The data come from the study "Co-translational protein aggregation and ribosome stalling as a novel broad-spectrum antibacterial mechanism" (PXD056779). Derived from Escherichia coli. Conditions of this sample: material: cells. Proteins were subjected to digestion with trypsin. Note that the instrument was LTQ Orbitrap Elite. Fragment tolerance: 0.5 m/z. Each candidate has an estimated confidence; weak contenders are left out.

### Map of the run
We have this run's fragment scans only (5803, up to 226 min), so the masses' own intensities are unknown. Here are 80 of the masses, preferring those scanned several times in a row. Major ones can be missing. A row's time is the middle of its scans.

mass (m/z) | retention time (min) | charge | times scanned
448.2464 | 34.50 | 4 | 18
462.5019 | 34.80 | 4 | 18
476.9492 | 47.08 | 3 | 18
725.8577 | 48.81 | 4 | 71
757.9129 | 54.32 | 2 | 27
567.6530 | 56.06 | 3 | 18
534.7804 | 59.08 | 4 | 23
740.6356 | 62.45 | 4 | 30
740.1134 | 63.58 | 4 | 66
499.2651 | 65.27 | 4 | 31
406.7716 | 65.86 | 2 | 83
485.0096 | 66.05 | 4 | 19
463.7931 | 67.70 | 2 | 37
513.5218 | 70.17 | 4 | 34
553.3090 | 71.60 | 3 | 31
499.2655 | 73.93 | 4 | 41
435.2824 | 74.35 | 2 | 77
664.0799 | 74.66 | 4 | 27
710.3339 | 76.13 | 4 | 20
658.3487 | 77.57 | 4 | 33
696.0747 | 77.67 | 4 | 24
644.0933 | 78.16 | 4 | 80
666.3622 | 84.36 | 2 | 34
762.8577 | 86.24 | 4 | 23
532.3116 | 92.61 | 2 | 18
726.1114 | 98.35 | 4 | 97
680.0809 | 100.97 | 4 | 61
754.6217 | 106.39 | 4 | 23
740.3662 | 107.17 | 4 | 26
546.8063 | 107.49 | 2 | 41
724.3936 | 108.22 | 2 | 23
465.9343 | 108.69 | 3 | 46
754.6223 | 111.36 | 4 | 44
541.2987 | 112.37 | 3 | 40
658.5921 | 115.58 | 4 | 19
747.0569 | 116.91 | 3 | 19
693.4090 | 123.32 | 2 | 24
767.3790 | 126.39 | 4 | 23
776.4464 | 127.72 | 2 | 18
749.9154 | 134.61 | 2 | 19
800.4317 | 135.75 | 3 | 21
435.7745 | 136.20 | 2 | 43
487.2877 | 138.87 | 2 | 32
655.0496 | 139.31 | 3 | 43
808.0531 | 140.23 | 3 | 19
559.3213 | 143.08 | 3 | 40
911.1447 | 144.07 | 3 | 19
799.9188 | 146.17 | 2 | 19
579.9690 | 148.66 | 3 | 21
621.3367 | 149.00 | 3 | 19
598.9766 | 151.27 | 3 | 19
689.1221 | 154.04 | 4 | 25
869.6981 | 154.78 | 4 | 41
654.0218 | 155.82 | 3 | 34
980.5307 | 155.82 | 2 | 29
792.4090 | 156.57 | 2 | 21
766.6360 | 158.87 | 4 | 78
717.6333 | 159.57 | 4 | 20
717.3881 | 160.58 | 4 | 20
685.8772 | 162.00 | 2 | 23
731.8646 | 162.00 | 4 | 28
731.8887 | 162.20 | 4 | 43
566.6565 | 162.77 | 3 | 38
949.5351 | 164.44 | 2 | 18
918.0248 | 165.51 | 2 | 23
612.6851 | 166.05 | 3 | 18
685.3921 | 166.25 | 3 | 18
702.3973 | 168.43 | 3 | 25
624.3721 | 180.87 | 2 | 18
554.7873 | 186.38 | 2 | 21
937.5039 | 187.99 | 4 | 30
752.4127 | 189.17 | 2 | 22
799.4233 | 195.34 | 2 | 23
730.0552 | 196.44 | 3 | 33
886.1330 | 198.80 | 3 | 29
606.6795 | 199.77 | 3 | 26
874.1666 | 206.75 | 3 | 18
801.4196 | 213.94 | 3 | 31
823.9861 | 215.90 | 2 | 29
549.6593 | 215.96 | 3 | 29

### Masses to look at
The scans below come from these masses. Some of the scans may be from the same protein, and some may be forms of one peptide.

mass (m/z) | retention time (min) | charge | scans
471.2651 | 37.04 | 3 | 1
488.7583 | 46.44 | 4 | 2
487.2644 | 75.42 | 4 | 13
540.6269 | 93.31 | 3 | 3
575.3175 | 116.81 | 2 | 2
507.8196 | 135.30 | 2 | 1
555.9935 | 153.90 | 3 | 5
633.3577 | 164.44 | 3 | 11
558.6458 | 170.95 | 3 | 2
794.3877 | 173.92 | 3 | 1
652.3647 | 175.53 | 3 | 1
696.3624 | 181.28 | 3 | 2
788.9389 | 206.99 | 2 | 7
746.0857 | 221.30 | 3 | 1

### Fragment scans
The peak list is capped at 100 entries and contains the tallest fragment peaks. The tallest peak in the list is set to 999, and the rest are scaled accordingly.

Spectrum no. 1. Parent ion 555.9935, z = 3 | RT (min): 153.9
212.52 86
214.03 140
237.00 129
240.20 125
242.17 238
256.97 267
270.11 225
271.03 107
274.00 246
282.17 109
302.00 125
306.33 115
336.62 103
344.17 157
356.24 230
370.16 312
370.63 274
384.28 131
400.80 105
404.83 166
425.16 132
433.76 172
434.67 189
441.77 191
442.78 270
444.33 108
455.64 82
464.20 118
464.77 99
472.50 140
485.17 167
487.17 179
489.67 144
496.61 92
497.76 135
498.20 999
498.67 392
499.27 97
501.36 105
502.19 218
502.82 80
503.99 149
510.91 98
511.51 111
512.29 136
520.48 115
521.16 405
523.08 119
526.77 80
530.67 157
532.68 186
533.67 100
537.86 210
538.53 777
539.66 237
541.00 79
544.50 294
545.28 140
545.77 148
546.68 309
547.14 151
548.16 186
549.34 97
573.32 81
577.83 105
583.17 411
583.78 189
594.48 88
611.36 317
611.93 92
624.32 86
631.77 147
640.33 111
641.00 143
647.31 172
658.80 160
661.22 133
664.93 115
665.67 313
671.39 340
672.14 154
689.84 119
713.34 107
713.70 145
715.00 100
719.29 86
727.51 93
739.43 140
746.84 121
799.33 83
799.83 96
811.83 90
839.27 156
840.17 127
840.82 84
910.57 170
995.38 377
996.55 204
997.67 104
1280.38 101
Putative peptide: [Carbamidomethyl]-LVLEVQQQLGGGIVR
P(correct): 0.60
From: ATP synthase subunit beta (atpD, P0ABB6), if the peptide is right
Peak assignments: 242.17 -> a2, 270.11 -> b2, 274.00 -> y2, 370.16 -> y3-NH3 or b6++, 444.33 -> y4, 464.20 -> y9++, 498.20 -> b8++, 501.36 -> y5, 512.29 -> b4, 541.00 -> y6-NH3, 577.83 -> y11++, 583.17 -> b10++, 611.36 -> b5, 611.93 -> b11++, 640.33 -> b12++, 671.39 -> y7, 739.43 -> b6, 799.33 -> y8, 995.38 -> b8, 996.55 -> b8 13C

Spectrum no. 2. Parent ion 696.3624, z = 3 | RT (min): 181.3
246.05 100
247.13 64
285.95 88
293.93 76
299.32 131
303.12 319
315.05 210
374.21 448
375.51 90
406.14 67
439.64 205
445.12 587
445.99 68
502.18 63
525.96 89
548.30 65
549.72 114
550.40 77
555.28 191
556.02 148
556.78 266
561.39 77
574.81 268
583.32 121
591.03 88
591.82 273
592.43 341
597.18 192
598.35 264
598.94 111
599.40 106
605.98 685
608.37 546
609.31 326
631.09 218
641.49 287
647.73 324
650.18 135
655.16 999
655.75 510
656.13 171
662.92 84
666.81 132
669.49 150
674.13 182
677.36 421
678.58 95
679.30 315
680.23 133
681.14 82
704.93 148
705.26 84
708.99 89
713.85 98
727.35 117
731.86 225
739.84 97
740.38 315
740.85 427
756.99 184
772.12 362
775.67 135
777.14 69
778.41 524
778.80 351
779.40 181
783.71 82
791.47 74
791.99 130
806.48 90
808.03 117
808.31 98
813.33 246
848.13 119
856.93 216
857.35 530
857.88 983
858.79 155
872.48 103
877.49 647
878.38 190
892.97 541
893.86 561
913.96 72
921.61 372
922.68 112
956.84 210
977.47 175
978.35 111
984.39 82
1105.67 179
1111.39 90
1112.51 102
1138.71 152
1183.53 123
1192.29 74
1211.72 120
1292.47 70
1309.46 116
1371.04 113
Putative peptide: [Carbamidomethyl]-DFNEALVHQVVVAYAAGAR
P(correct): 0.40
Lower-ranked matches: DFNEALVH[Carbamidomethyl]QVVVAYAAGAR (0.10)
The doubt is over which residue is modified.
From: Large ribosomal subunit protein uL4 (rplD, P60725), if the peptide is right
Peak assignments (first sequence): 246.05 -> y2, 303.12 -> y3, 374.21 -> y4, 406.14 -> a3, 439.64 -> y9++, 445.12 -> y5, 445.99 -> y5 13C, 605.98 -> b10++, 608.37 -> y6, 655.16 -> b11++, 679.30 -> y7, 680.23 -> y7 13C, 704.93 -> b12++, 727.35 -> y14++, 740.85 -> b13++, 778.41 -> y8, 857.88 -> b15++, 877.49 -> y9, 878.38 -> y9 13C, 892.97 -> b16++, 921.61 -> b17++, 956.84 -> b18++, 1111.39 -> b9, 1292.47 -> b11-NH3, 1309.46 -> b11

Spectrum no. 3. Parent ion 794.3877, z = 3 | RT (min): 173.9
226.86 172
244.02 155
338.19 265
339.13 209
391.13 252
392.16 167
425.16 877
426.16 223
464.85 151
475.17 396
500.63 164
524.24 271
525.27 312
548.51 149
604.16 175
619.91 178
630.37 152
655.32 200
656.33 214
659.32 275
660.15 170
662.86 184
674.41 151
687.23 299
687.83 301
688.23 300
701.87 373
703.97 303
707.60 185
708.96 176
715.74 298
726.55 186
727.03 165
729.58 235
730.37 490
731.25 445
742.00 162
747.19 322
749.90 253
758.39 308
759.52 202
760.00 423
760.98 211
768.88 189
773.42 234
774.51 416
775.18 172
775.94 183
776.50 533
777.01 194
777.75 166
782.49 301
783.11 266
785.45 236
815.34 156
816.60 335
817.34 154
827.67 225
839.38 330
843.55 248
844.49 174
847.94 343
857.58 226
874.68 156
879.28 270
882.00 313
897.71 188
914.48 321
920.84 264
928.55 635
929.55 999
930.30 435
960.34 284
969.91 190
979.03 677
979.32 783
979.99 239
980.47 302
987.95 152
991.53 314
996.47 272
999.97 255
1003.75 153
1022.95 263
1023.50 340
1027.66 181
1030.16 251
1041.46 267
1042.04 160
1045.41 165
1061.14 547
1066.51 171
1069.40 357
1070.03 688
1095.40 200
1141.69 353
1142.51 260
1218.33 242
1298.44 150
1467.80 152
Putative peptide: [Carbamidomethyl]-SVFPIQSYSGNSELQYVSYR
P(correct): 0.70
From: DNA-directed RNA polymerase subunit beta (rpoB, P0A8V4), if the peptide is right
Peak assignments: 244.02 -> b2, 338.19 -> y2, 391.13 -> b3, 425.16 -> y3, 426.16 -> y3 13C, 464.85 -> y7++, 524.24 -> y4, 662.86 -> b12++, 687.23 -> y5, 701.87 -> y12++, 815.34 -> y6, 847.94 -> b15++, 928.55 -> y7, 929.55 -> b16++, 979.03 -> b17++, 996.47 -> y17++, 1066.51 -> b9, 1069.40 -> y18++

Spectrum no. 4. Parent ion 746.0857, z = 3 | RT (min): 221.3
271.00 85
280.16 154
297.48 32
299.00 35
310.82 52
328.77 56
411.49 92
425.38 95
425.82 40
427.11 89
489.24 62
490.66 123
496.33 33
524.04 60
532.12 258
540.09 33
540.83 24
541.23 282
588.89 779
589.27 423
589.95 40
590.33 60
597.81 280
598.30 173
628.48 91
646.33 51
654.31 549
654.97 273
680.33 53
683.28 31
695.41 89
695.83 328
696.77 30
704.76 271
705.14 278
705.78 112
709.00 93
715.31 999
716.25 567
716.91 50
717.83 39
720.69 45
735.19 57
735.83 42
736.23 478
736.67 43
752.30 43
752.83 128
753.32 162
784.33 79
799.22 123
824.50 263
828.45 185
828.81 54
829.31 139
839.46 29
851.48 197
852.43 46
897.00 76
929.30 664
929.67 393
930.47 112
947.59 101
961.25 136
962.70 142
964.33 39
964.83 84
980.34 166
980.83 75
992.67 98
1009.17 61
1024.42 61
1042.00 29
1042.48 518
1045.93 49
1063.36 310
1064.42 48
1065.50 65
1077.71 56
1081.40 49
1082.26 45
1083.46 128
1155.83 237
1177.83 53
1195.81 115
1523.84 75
Putative peptide: [Carbamidomethyl]-LQQPDIVETLITLPETQLK
P(correct): 0.65
From: PTS system galactitol-specific EIIA component (gatA, P69814), if the peptide is right
Peak assignments: 271.00 -> a2, 299.00 -> b2, 427.11 -> b3, 489.24 -> y4, 490.66 -> b8++, 524.04 -> b4, 532.12 -> b9-H2O++, 541.23 -> b9++, 588.89 -> b10-H2O++, 597.81 -> b10++, 654.31 -> b11++, 695.83 -> b12-H2O++, 705.14 -> b12++, 715.31 -> y6, 716.25 -> y6 13C, 752.30 -> b6, 828.45 -> y7, 851.48 -> b7, 852.43 -> b7 13C, 929.30 -> y8, 980.34 -> b8, 1042.48 -> y9, 1081.40 -> b9, 1155.83 -> y10

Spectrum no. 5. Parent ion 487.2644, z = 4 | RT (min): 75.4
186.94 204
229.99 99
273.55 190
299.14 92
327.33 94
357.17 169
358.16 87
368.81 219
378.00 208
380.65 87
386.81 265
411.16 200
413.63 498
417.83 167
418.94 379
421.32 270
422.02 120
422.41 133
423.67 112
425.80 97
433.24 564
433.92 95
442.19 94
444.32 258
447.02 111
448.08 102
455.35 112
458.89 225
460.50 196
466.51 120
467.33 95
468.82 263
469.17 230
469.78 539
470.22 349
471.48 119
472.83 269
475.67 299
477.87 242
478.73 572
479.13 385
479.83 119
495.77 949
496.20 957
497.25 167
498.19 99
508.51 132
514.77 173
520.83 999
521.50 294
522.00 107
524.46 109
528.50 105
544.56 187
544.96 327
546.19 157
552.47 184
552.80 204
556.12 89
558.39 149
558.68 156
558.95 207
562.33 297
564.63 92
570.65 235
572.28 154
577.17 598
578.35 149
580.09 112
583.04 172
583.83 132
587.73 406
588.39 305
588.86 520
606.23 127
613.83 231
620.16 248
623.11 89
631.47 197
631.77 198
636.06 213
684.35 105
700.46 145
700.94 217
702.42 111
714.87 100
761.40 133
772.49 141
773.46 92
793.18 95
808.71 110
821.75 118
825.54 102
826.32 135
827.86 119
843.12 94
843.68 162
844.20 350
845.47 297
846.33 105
Putative peptide: not identified

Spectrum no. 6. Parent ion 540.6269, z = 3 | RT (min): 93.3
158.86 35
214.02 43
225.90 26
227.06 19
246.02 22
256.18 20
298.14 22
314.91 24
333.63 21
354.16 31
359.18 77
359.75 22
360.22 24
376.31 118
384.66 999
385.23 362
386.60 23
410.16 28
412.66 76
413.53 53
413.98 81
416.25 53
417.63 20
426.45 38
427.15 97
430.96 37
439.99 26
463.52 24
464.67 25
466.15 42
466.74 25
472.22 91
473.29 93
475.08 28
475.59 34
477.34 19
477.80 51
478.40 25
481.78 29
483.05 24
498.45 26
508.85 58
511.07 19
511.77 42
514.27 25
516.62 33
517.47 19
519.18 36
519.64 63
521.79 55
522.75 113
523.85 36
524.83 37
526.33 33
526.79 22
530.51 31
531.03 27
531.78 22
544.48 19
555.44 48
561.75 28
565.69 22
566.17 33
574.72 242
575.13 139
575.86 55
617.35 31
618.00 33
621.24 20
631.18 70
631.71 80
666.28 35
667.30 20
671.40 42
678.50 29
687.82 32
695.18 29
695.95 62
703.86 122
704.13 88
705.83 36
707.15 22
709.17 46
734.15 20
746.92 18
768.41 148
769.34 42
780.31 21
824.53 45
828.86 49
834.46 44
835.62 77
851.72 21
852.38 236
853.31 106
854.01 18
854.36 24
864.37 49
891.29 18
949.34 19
Putative peptide: [Carbamidomethyl]-GVVHDTWPQALIAR
P(correct): 0.70
From: PTS system galactitol-specific EIIA component (gatA, P69814), if the peptide is right
Peak assignments: 214.02 -> b2, 246.02 -> y2, 359.18 -> y3, 384.66 -> y7++, 427.15 -> b7++, 472.22 -> y4, 574.72 -> b10++, 631.71 -> b11++, 666.28 -> b6, 671.40 -> y6, 703.86 -> y12++, 768.41 -> y7, 769.34 -> y7 13C, 852.38 -> b7, 853.31 -> b7 13C, 949.34 -> b8

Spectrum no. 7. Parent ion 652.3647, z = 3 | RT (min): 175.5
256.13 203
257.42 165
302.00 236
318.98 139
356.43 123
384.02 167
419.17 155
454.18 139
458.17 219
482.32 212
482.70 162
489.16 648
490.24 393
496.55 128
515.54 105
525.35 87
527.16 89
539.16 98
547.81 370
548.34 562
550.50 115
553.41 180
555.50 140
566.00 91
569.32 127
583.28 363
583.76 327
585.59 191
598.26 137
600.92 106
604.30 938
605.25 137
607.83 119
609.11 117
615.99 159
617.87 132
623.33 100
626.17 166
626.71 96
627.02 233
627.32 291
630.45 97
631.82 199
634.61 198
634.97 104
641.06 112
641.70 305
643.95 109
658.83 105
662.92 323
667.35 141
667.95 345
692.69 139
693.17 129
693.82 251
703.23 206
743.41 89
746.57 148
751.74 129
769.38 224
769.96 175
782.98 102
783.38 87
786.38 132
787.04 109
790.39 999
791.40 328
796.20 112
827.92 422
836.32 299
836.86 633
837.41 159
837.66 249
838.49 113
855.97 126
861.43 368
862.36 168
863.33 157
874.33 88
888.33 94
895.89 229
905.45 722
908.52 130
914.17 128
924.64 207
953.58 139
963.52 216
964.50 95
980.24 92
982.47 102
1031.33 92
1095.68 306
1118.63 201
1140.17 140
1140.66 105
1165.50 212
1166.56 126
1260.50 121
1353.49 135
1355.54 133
Putative peptide: [Carbamidomethyl]-ILVAVGNISGIASVDDQVK
P(correct): 0.65
From: Potassium binding protein Kbp (kbp, P0ADE6), if the peptide is right
Peak assignments: 489.16 -> y4, 525.35 -> a5, 547.81 -> b11++, 553.41 -> b5, 583.28 -> b12++, 604.30 -> y5, 605.25 -> y5 13C, 627.02 -> b13++, 703.23 -> y6, 787.04 -> y16++, 790.39 -> y7, 836.86 -> y17++, 861.43 -> y8, 862.36 -> y8 13C, 905.45 -> b18++, 924.64 -> b9, 963.52 -> b10-H2O, 964.50 -> b10-H2O 13C, 1118.63 -> y11

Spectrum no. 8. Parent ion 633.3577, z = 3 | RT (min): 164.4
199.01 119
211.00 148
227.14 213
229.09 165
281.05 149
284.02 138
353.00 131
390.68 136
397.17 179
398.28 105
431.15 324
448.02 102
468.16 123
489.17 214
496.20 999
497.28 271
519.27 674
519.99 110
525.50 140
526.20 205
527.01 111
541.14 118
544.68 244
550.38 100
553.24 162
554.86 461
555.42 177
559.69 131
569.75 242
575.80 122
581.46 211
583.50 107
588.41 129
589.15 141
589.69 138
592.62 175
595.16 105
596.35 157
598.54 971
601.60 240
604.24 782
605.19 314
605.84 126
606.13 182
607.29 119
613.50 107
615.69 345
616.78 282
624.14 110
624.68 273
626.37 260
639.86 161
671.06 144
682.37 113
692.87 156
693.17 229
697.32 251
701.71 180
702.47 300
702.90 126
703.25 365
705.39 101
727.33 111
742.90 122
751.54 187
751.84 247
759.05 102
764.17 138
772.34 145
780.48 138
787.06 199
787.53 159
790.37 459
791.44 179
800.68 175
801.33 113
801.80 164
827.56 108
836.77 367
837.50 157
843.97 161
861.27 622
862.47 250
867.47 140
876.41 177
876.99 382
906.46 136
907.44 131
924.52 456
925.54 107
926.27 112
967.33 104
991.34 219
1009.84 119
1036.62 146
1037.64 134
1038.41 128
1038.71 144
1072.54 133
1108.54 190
Putative peptide: ILVAVGNISGIASVDDQVK
P(correct): 0.99
From: Potassium binding protein Kbp (kbp, P0ADE6)
Peak assignments: 227.14 -> b2, 229.09 -> y2-NH3, 397.17 -> b4, 431.15 -> y8++, 489.17 -> y4, 496.20 -> b5, 497.28 -> b5 13C, 519.27 -> b11++, 553.24 -> b6, 554.86 -> b12++, 559.69 -> y11++, 598.54 -> b13++, 604.24 -> y5, 605.19 -> y5 13C, 701.71 -> y14++, 703.25 -> y6, 705.39 -> b15++, 751.54 -> y15++, 772.34 -> y7-H2O, 780.48 -> b8, 787.06 -> y16++, 790.37 -> y7, 791.44 -> y7 13C, 836.77 -> y17++, 861.27 -> y8, 862.47 -> y8 13C, 867.47 -> b9, 876.41 -> b18++, 924.52 -> b10, 925.54 -> b10 13C, 1108.54 -> b12

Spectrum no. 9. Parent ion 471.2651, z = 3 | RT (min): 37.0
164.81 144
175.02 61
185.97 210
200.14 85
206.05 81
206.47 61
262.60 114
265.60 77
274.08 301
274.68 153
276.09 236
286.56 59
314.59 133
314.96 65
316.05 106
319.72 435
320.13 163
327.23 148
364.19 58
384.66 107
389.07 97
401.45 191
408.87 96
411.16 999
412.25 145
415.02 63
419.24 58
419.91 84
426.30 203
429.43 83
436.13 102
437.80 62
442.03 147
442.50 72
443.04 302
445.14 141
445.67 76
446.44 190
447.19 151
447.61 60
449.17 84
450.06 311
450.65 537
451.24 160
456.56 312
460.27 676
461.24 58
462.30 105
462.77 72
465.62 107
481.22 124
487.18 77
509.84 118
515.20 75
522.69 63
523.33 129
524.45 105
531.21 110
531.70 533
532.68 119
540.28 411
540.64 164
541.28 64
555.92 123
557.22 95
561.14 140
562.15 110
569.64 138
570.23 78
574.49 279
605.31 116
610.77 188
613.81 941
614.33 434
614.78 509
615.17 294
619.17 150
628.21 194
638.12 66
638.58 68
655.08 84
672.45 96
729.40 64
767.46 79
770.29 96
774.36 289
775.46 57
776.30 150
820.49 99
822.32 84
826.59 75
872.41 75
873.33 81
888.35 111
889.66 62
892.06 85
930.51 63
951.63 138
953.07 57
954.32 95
Putative peptide: [Carbamidomethyl]-KFQLAENIHVR
P(correct): 0.90
From: Small heat shock protein IbpA (ibpA, P0C055)
Peak assignments: 175.02 -> y1, 185.97 -> b1, 262.60 -> y4++, 274.08 -> y2, 316.05 -> b2-NH3, 319.72 -> y5++, 384.66 -> y6++, 411.16 -> y3, 412.25 -> y3 13C, 419.91 -> y7++, 445.14 -> b7++, 540.28 -> y9++, 557.22 -> b4-NH3, 569.64 -> b9++, 613.81 -> y10++, 619.17 -> b10++, 767.46 -> y6, 774.36 -> b6, 775.46 -> b6 13C, 888.35 -> b7

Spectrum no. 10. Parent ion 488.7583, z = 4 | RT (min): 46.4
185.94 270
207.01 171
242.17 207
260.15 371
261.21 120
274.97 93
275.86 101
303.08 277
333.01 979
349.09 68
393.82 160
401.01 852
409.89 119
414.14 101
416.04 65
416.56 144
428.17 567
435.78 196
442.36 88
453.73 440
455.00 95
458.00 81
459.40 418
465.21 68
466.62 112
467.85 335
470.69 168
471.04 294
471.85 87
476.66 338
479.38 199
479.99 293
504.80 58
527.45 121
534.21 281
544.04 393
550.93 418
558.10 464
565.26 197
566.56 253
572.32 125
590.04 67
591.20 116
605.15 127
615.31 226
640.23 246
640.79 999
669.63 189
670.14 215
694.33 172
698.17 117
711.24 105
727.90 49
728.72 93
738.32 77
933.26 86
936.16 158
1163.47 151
Putative peptide: STYTDKLPLM[Oxidation]IN[Deamidated]PKTGR
P(correct): 0.90
From: DNA polymerase I (polA, P00582)
Peak assignments: 333.01 -> y3, 349.09 -> b6++, 393.82 -> y7++, 453.73 -> b8++, 558.10 -> y5, 572.32 -> y10++, 640.79 -> b11++, 698.17 -> b12++, 933.26 -> y16++ or y8

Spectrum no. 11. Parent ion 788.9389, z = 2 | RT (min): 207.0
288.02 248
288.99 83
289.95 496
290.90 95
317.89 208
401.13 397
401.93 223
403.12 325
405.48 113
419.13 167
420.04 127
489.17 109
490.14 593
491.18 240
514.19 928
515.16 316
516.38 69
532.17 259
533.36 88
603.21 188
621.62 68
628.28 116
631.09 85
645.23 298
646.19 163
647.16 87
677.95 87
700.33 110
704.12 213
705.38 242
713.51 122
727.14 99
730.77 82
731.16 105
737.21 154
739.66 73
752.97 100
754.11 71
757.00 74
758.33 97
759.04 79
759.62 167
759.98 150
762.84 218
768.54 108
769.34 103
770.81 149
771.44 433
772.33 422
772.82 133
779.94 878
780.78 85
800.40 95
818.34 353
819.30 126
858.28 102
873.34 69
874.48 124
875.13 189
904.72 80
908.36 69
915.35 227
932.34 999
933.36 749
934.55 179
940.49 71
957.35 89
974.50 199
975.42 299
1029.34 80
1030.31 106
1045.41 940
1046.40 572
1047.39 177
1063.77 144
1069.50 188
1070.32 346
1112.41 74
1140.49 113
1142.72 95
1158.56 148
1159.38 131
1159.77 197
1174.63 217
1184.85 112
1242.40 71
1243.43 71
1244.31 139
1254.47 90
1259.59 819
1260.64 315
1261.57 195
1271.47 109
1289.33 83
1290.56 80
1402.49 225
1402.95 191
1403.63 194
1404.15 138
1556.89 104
Putative peptide: [Carbamidomethyl]-FITIINNTLSDIR
P(correct): 0.65
From: Dihydrolipoyllysine-residue acetyltransferase component of pyruvate dehydrogenase complex (aceF, P06959), if the peptide is right
Peak assignments: 288.02 -> y2, 289.95 -> a2, 401.13 -> b3-H2O, 403.12 -> y3, 419.13 -> b3, 490.14 -> y4, 491.18 -> y4 13C, 514.19 -> b4-H2O, 515.16 -> b4-H2O 13C, 532.17 -> b4, 533.36 -> b4 13C, 603.21 -> y5, 645.23 -> b5, 646.19 -> b5 13C, 704.12 -> y6, 779.94 -> prec-H2O++, 818.34 -> y7, 819.30 -> y7 13C, 873.34 -> b7, 915.35 -> y8-NH3, 932.34 -> y8, 933.36 -> y8 13C, 957.35 -> b8-NH3, 974.50 -> b8, 1045.41 -> y9, 1046.40 -> y9 13C, 1069.50 -> b9-H2O, 1140.49 -> y10-H2O, 1158.56 -> y10, 1159.38 -> y10 13C, 1174.63 -> b10, 1242.40 -> y11-NH3, 1259.59 -> y11, 1260.64 -> y11 13C, 1271.47 -> b11-H2O, 1402.49 -> b12

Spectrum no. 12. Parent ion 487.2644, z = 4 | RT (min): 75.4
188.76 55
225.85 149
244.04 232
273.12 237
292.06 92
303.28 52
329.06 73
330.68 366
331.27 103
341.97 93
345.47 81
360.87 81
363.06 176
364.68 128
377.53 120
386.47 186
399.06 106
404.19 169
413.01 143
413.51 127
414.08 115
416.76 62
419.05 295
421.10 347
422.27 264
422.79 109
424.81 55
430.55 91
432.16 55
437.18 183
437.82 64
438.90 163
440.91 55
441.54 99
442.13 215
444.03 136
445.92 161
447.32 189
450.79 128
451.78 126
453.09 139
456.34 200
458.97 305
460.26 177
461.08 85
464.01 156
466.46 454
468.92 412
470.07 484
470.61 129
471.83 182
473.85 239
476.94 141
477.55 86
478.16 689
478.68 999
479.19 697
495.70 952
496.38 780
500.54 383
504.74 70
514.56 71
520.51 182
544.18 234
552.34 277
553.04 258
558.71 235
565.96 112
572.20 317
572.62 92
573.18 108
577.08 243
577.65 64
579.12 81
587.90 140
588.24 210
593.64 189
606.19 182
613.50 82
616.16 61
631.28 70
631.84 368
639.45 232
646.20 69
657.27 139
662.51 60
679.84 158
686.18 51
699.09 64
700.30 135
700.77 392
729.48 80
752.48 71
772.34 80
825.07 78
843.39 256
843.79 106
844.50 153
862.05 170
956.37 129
Putative peptide: TAQ[Deamidated]TPGGTGALRVAADFLAK
P(correct): 0.90
From: Aspartate aminotransferase (aspC, P00509)
Peak assignments: 331.27 -> y3, 470.07 -> b11-H2O++, 479.19 -> b11++, 500.54 -> b5, 588.24 -> y11++, 593.64 -> y5, 772.34 -> b9, 843.39 -> b10

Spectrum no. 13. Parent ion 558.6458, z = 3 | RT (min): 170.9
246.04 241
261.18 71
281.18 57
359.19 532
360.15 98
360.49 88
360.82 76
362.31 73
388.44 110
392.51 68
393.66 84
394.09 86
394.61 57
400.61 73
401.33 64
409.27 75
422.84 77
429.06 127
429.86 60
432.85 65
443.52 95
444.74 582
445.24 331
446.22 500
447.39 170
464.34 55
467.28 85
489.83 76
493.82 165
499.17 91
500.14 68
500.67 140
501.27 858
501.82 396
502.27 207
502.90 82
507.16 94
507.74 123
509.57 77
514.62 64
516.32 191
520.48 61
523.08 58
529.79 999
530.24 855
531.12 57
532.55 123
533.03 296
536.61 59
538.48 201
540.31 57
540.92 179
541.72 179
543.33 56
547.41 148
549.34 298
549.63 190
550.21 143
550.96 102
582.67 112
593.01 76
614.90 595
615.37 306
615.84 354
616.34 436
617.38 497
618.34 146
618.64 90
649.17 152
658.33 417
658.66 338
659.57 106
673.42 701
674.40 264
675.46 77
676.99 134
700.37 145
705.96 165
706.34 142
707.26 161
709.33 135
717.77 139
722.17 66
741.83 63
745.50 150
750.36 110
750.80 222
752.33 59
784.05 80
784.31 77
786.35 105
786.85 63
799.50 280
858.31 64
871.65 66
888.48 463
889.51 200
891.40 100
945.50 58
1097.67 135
Putative peptide: [Carbamidomethyl]-LADYPTVAIGGISLAR
P(correct): 0.45
From: Thiamine-phosphate synthase (thiE, P30137), if the peptide is right
Peak assignments: 246.04 -> y2, 359.19 -> y3, 360.15 -> y3 13C, 394.09 -> y8++, 444.74 -> b8++, 446.22 -> y4, 447.39 -> y4 13C, 501.27 -> b9++, 530.24 -> b10++, 614.90 -> b12++, 616.34 -> y6, 617.38 -> b5, 618.34 -> b5 13C, 658.33 -> b13++, 673.42 -> y7, 674.40 -> y7 13C, 700.37 -> b6-H2O, 705.96 -> b14-H2O++, 750.36 -> b15++, 752.33 -> y15++, 786.35 -> y8, 888.48 -> b8, 889.51 -> b8 13C

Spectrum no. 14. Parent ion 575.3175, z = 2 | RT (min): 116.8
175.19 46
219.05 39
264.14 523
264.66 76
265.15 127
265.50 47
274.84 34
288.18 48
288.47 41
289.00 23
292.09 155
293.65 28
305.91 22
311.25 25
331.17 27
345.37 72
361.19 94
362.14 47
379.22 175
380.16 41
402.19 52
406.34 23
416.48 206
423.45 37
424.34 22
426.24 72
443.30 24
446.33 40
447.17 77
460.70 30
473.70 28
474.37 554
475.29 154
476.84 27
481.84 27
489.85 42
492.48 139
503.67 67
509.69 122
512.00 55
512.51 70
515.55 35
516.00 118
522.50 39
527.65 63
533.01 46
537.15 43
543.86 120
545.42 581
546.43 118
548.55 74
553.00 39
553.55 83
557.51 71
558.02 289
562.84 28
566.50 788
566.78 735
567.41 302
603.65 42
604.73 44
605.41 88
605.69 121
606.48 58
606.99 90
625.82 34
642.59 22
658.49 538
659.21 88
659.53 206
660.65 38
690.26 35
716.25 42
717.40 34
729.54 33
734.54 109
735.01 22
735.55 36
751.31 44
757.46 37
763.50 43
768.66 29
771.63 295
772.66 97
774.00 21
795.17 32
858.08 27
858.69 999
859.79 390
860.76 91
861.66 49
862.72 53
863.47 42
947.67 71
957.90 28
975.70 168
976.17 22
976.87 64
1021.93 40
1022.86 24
Putative peptide: [Carbamidomethyl]-AYSLLEQLR
P(correct): 0.80
From: Cytochrome bd-I ubiquinol oxidase subunit 1 (cydA, P0ABJ9), if the peptide is right
Peak assignments: 175.19 -> y1, 264.14 -> a2, 288.47 -> y2, 361.19 -> b3-H2O, 379.22 -> b3, 380.16 -> b3 13C, 416.48 -> y3, 474.37 -> b4-H2O, 475.29 -> b4-H2O 13C, 492.48 -> b4, 545.42 -> y4, 546.43 -> y4 13C, 566.50 -> prec-H2O++, 605.41 -> b5, 658.49 -> y5, 734.54 -> b6, 771.63 -> y6, 772.66 -> y6 13C, 858.69 -> y7, 859.79 -> y7 13C, 862.72 -> b7, 947.67 -> a8, 975.70 -> b8

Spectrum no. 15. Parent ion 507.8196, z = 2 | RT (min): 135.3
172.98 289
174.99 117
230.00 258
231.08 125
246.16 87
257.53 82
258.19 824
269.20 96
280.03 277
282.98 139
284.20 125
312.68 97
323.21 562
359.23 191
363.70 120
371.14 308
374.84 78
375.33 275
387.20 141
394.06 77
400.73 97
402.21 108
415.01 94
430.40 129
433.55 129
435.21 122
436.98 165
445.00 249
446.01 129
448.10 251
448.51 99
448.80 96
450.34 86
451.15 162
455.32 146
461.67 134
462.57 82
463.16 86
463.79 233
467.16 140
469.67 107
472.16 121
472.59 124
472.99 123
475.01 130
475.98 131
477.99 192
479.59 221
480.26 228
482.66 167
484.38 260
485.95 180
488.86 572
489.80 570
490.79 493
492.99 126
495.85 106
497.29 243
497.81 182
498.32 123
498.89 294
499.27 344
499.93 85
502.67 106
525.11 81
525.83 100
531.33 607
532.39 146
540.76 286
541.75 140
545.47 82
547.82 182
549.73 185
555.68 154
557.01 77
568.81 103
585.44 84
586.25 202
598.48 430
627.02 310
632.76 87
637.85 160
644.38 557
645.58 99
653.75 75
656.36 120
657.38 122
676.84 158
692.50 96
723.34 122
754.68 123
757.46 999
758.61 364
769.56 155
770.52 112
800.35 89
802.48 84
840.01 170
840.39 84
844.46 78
Putative peptide: [Carbamidomethyl]-SILLTALAR
P(correct): 0.65
From: NAD(P)H-flavin reductase (fre, P0AEN3), if the peptide is right
Peak assignments: 246.16 -> y2, 258.19 -> b2, 359.23 -> y3, 371.14 -> b3, 484.38 -> b4, 499.27 -> prec-H2O++, 531.33 -> y5, 532.39 -> y5 13C, 585.44 -> b5, 644.38 -> y6, 645.58 -> y6 13C, 656.36 -> b6, 757.46 -> y7, 758.61 -> y7 13C, 769.56 -> b7

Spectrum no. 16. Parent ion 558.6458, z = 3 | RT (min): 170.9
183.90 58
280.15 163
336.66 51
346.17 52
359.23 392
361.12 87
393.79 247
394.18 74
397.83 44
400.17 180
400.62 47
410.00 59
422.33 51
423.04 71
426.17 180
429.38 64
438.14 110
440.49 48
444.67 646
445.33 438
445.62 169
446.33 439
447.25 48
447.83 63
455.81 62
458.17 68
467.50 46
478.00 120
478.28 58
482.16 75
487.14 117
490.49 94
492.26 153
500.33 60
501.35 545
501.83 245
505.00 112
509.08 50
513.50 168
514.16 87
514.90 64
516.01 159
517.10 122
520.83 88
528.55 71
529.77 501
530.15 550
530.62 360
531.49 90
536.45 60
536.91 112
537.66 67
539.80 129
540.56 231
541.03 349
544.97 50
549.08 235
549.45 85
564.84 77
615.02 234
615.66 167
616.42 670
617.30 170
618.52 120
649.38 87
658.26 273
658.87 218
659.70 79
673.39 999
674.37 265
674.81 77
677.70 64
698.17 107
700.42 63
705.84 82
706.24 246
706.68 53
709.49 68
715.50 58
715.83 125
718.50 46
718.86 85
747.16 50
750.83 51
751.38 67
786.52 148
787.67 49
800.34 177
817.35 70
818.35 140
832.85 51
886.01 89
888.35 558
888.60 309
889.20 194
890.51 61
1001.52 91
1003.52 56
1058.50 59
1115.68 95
Putative peptide: [Carbamidomethyl]-LADYPTVAIGGISLAR
P(correct): 0.65
From: Thiamine-phosphate synthase (thiE, P30137), if the peptide is right
Peak assignments: 359.23 -> y3, 393.79 -> y8++, 444.67 -> b8++, 446.33 -> y4, 447.25 -> y4 13C, 492.26 -> a4 or b9-H2O++, 501.35 -> b9++, 530.15 -> b10++, 549.45 -> b11-H2O++, 615.02 -> b12++, 616.42 -> y6, 649.38 -> b13-H2O++, 673.39 -> y7, 674.37 -> y7 13C, 700.42 -> b6-H2O, 718.50 -> b6, 786.52 -> y8, 787.67 -> y8 13C, 817.35 -> b7, 888.35 -> b8, 1001.52 -> b9, 1058.50 -> b10, 1115.68 -> b11

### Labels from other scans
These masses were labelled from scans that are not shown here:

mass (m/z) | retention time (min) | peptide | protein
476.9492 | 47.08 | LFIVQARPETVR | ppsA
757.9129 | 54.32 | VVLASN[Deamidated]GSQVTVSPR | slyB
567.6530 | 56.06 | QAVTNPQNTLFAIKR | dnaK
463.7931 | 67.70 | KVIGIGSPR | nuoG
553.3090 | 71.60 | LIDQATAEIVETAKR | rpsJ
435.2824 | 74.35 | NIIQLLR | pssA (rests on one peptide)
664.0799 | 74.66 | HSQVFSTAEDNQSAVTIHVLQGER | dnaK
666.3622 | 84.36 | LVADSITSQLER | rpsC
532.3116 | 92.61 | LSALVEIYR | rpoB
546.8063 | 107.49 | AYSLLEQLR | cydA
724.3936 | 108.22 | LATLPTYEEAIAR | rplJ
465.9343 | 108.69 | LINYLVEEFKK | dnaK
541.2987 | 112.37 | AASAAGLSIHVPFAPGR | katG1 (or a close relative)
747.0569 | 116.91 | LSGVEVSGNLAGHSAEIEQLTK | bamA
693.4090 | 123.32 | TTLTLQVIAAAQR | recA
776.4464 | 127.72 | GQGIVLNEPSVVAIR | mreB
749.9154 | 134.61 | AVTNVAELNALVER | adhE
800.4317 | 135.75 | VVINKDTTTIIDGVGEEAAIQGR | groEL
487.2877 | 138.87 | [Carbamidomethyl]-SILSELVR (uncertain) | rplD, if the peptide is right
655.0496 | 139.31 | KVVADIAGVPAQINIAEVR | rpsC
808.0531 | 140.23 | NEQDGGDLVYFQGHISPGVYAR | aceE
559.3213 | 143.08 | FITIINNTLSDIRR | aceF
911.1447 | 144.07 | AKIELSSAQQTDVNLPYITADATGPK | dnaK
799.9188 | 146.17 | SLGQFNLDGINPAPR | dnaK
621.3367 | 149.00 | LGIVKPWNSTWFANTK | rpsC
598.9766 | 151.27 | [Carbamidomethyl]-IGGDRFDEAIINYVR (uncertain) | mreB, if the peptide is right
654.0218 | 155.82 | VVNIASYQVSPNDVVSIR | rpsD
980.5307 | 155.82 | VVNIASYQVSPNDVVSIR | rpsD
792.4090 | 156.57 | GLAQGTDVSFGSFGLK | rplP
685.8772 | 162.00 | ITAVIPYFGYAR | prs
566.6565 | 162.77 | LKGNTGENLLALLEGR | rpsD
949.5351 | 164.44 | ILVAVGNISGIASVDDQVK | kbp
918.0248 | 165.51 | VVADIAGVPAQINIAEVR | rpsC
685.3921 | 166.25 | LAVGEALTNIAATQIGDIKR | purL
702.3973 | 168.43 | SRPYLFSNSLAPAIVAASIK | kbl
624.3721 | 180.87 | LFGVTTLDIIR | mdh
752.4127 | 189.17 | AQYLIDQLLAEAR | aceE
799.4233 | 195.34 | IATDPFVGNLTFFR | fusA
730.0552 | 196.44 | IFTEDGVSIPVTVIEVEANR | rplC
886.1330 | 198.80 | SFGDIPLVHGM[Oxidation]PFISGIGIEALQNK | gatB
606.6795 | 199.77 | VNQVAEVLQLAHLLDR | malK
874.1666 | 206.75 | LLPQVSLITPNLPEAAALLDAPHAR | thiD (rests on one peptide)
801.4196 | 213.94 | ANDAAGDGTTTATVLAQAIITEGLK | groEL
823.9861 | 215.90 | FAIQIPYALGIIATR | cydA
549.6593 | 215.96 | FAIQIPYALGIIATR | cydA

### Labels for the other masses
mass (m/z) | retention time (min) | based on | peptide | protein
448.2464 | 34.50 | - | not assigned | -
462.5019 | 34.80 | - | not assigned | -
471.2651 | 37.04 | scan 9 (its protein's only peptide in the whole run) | [Carbamidomethyl]-KFQLAENIHVR | ibpA (rests on one peptide)
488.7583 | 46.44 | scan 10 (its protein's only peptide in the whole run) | STYTDKLPLM[Oxidation]IN[Deamidated]PKTGR | polA (rests on one peptide)
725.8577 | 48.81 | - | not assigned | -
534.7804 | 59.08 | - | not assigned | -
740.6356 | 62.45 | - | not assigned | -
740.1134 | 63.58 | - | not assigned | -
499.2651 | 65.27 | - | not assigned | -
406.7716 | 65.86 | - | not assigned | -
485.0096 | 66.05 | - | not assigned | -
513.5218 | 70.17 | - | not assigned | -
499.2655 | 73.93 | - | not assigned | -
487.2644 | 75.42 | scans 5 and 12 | TAQ[Deamidated]TPGGTGALRVAADFLAK | aspC
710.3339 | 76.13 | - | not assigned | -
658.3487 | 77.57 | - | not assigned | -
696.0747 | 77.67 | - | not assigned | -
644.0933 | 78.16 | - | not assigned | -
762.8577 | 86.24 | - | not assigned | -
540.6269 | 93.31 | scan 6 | [Carbamidomethyl]-GVVHDTWPQALIAR (uncertain) | gatA, if the peptide is right
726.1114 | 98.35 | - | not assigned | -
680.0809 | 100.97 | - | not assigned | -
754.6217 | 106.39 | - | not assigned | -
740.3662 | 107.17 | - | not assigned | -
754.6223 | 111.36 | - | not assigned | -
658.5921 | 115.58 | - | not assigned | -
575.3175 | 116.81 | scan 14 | [Carbamidomethyl]-AYSLLEQLR (uncertain) | cydA, if the peptide is right
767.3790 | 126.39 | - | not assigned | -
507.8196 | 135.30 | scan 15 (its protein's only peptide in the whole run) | [Carbamidomethyl]-SILLTALAR (uncertain) | fre, if the peptide is right (rests on one peptide)
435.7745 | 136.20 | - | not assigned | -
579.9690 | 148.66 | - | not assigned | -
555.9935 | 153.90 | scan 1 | [Carbamidomethyl]-LVLEVQQQLGGGIVR (uncertain) | atpD, if the peptide is right
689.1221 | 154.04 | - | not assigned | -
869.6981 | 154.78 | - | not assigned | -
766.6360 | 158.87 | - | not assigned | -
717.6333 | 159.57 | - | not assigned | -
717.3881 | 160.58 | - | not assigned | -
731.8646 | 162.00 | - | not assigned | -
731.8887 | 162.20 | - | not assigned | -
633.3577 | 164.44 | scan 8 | ILVAVGNISGIASVDDQVK | kbp
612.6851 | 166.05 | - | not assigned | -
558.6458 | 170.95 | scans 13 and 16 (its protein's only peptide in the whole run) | [Carbamidomethyl]-LADYPTVAIGGISLAR (uncertain) | thiE, if the peptide is right (rests on one peptide)
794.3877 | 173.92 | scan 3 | [Carbamidomethyl]-SVFPIQSYSGNSELQYVSYR (uncertain) | rpoB, if the peptide is right
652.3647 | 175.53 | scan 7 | [Carbamidomethyl]-ILVAVGNISGIASVDDQVK (uncertain) | kbp, if the peptide is right
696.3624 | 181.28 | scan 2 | [Carbamidomethyl]-DFNEALVHQVVVAYAAGAR (only a guess) | rplD, if the peptide is right
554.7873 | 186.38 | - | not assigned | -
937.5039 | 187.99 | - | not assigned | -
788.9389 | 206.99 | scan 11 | [Carbamidomethyl]-FITIINNTLSDIR (uncertain) | aceF, if the peptide is right
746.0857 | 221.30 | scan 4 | [Carbamidomethyl]-LQQPDIVETLITLPETQLK (uncertain) | gatA, if the peptide is right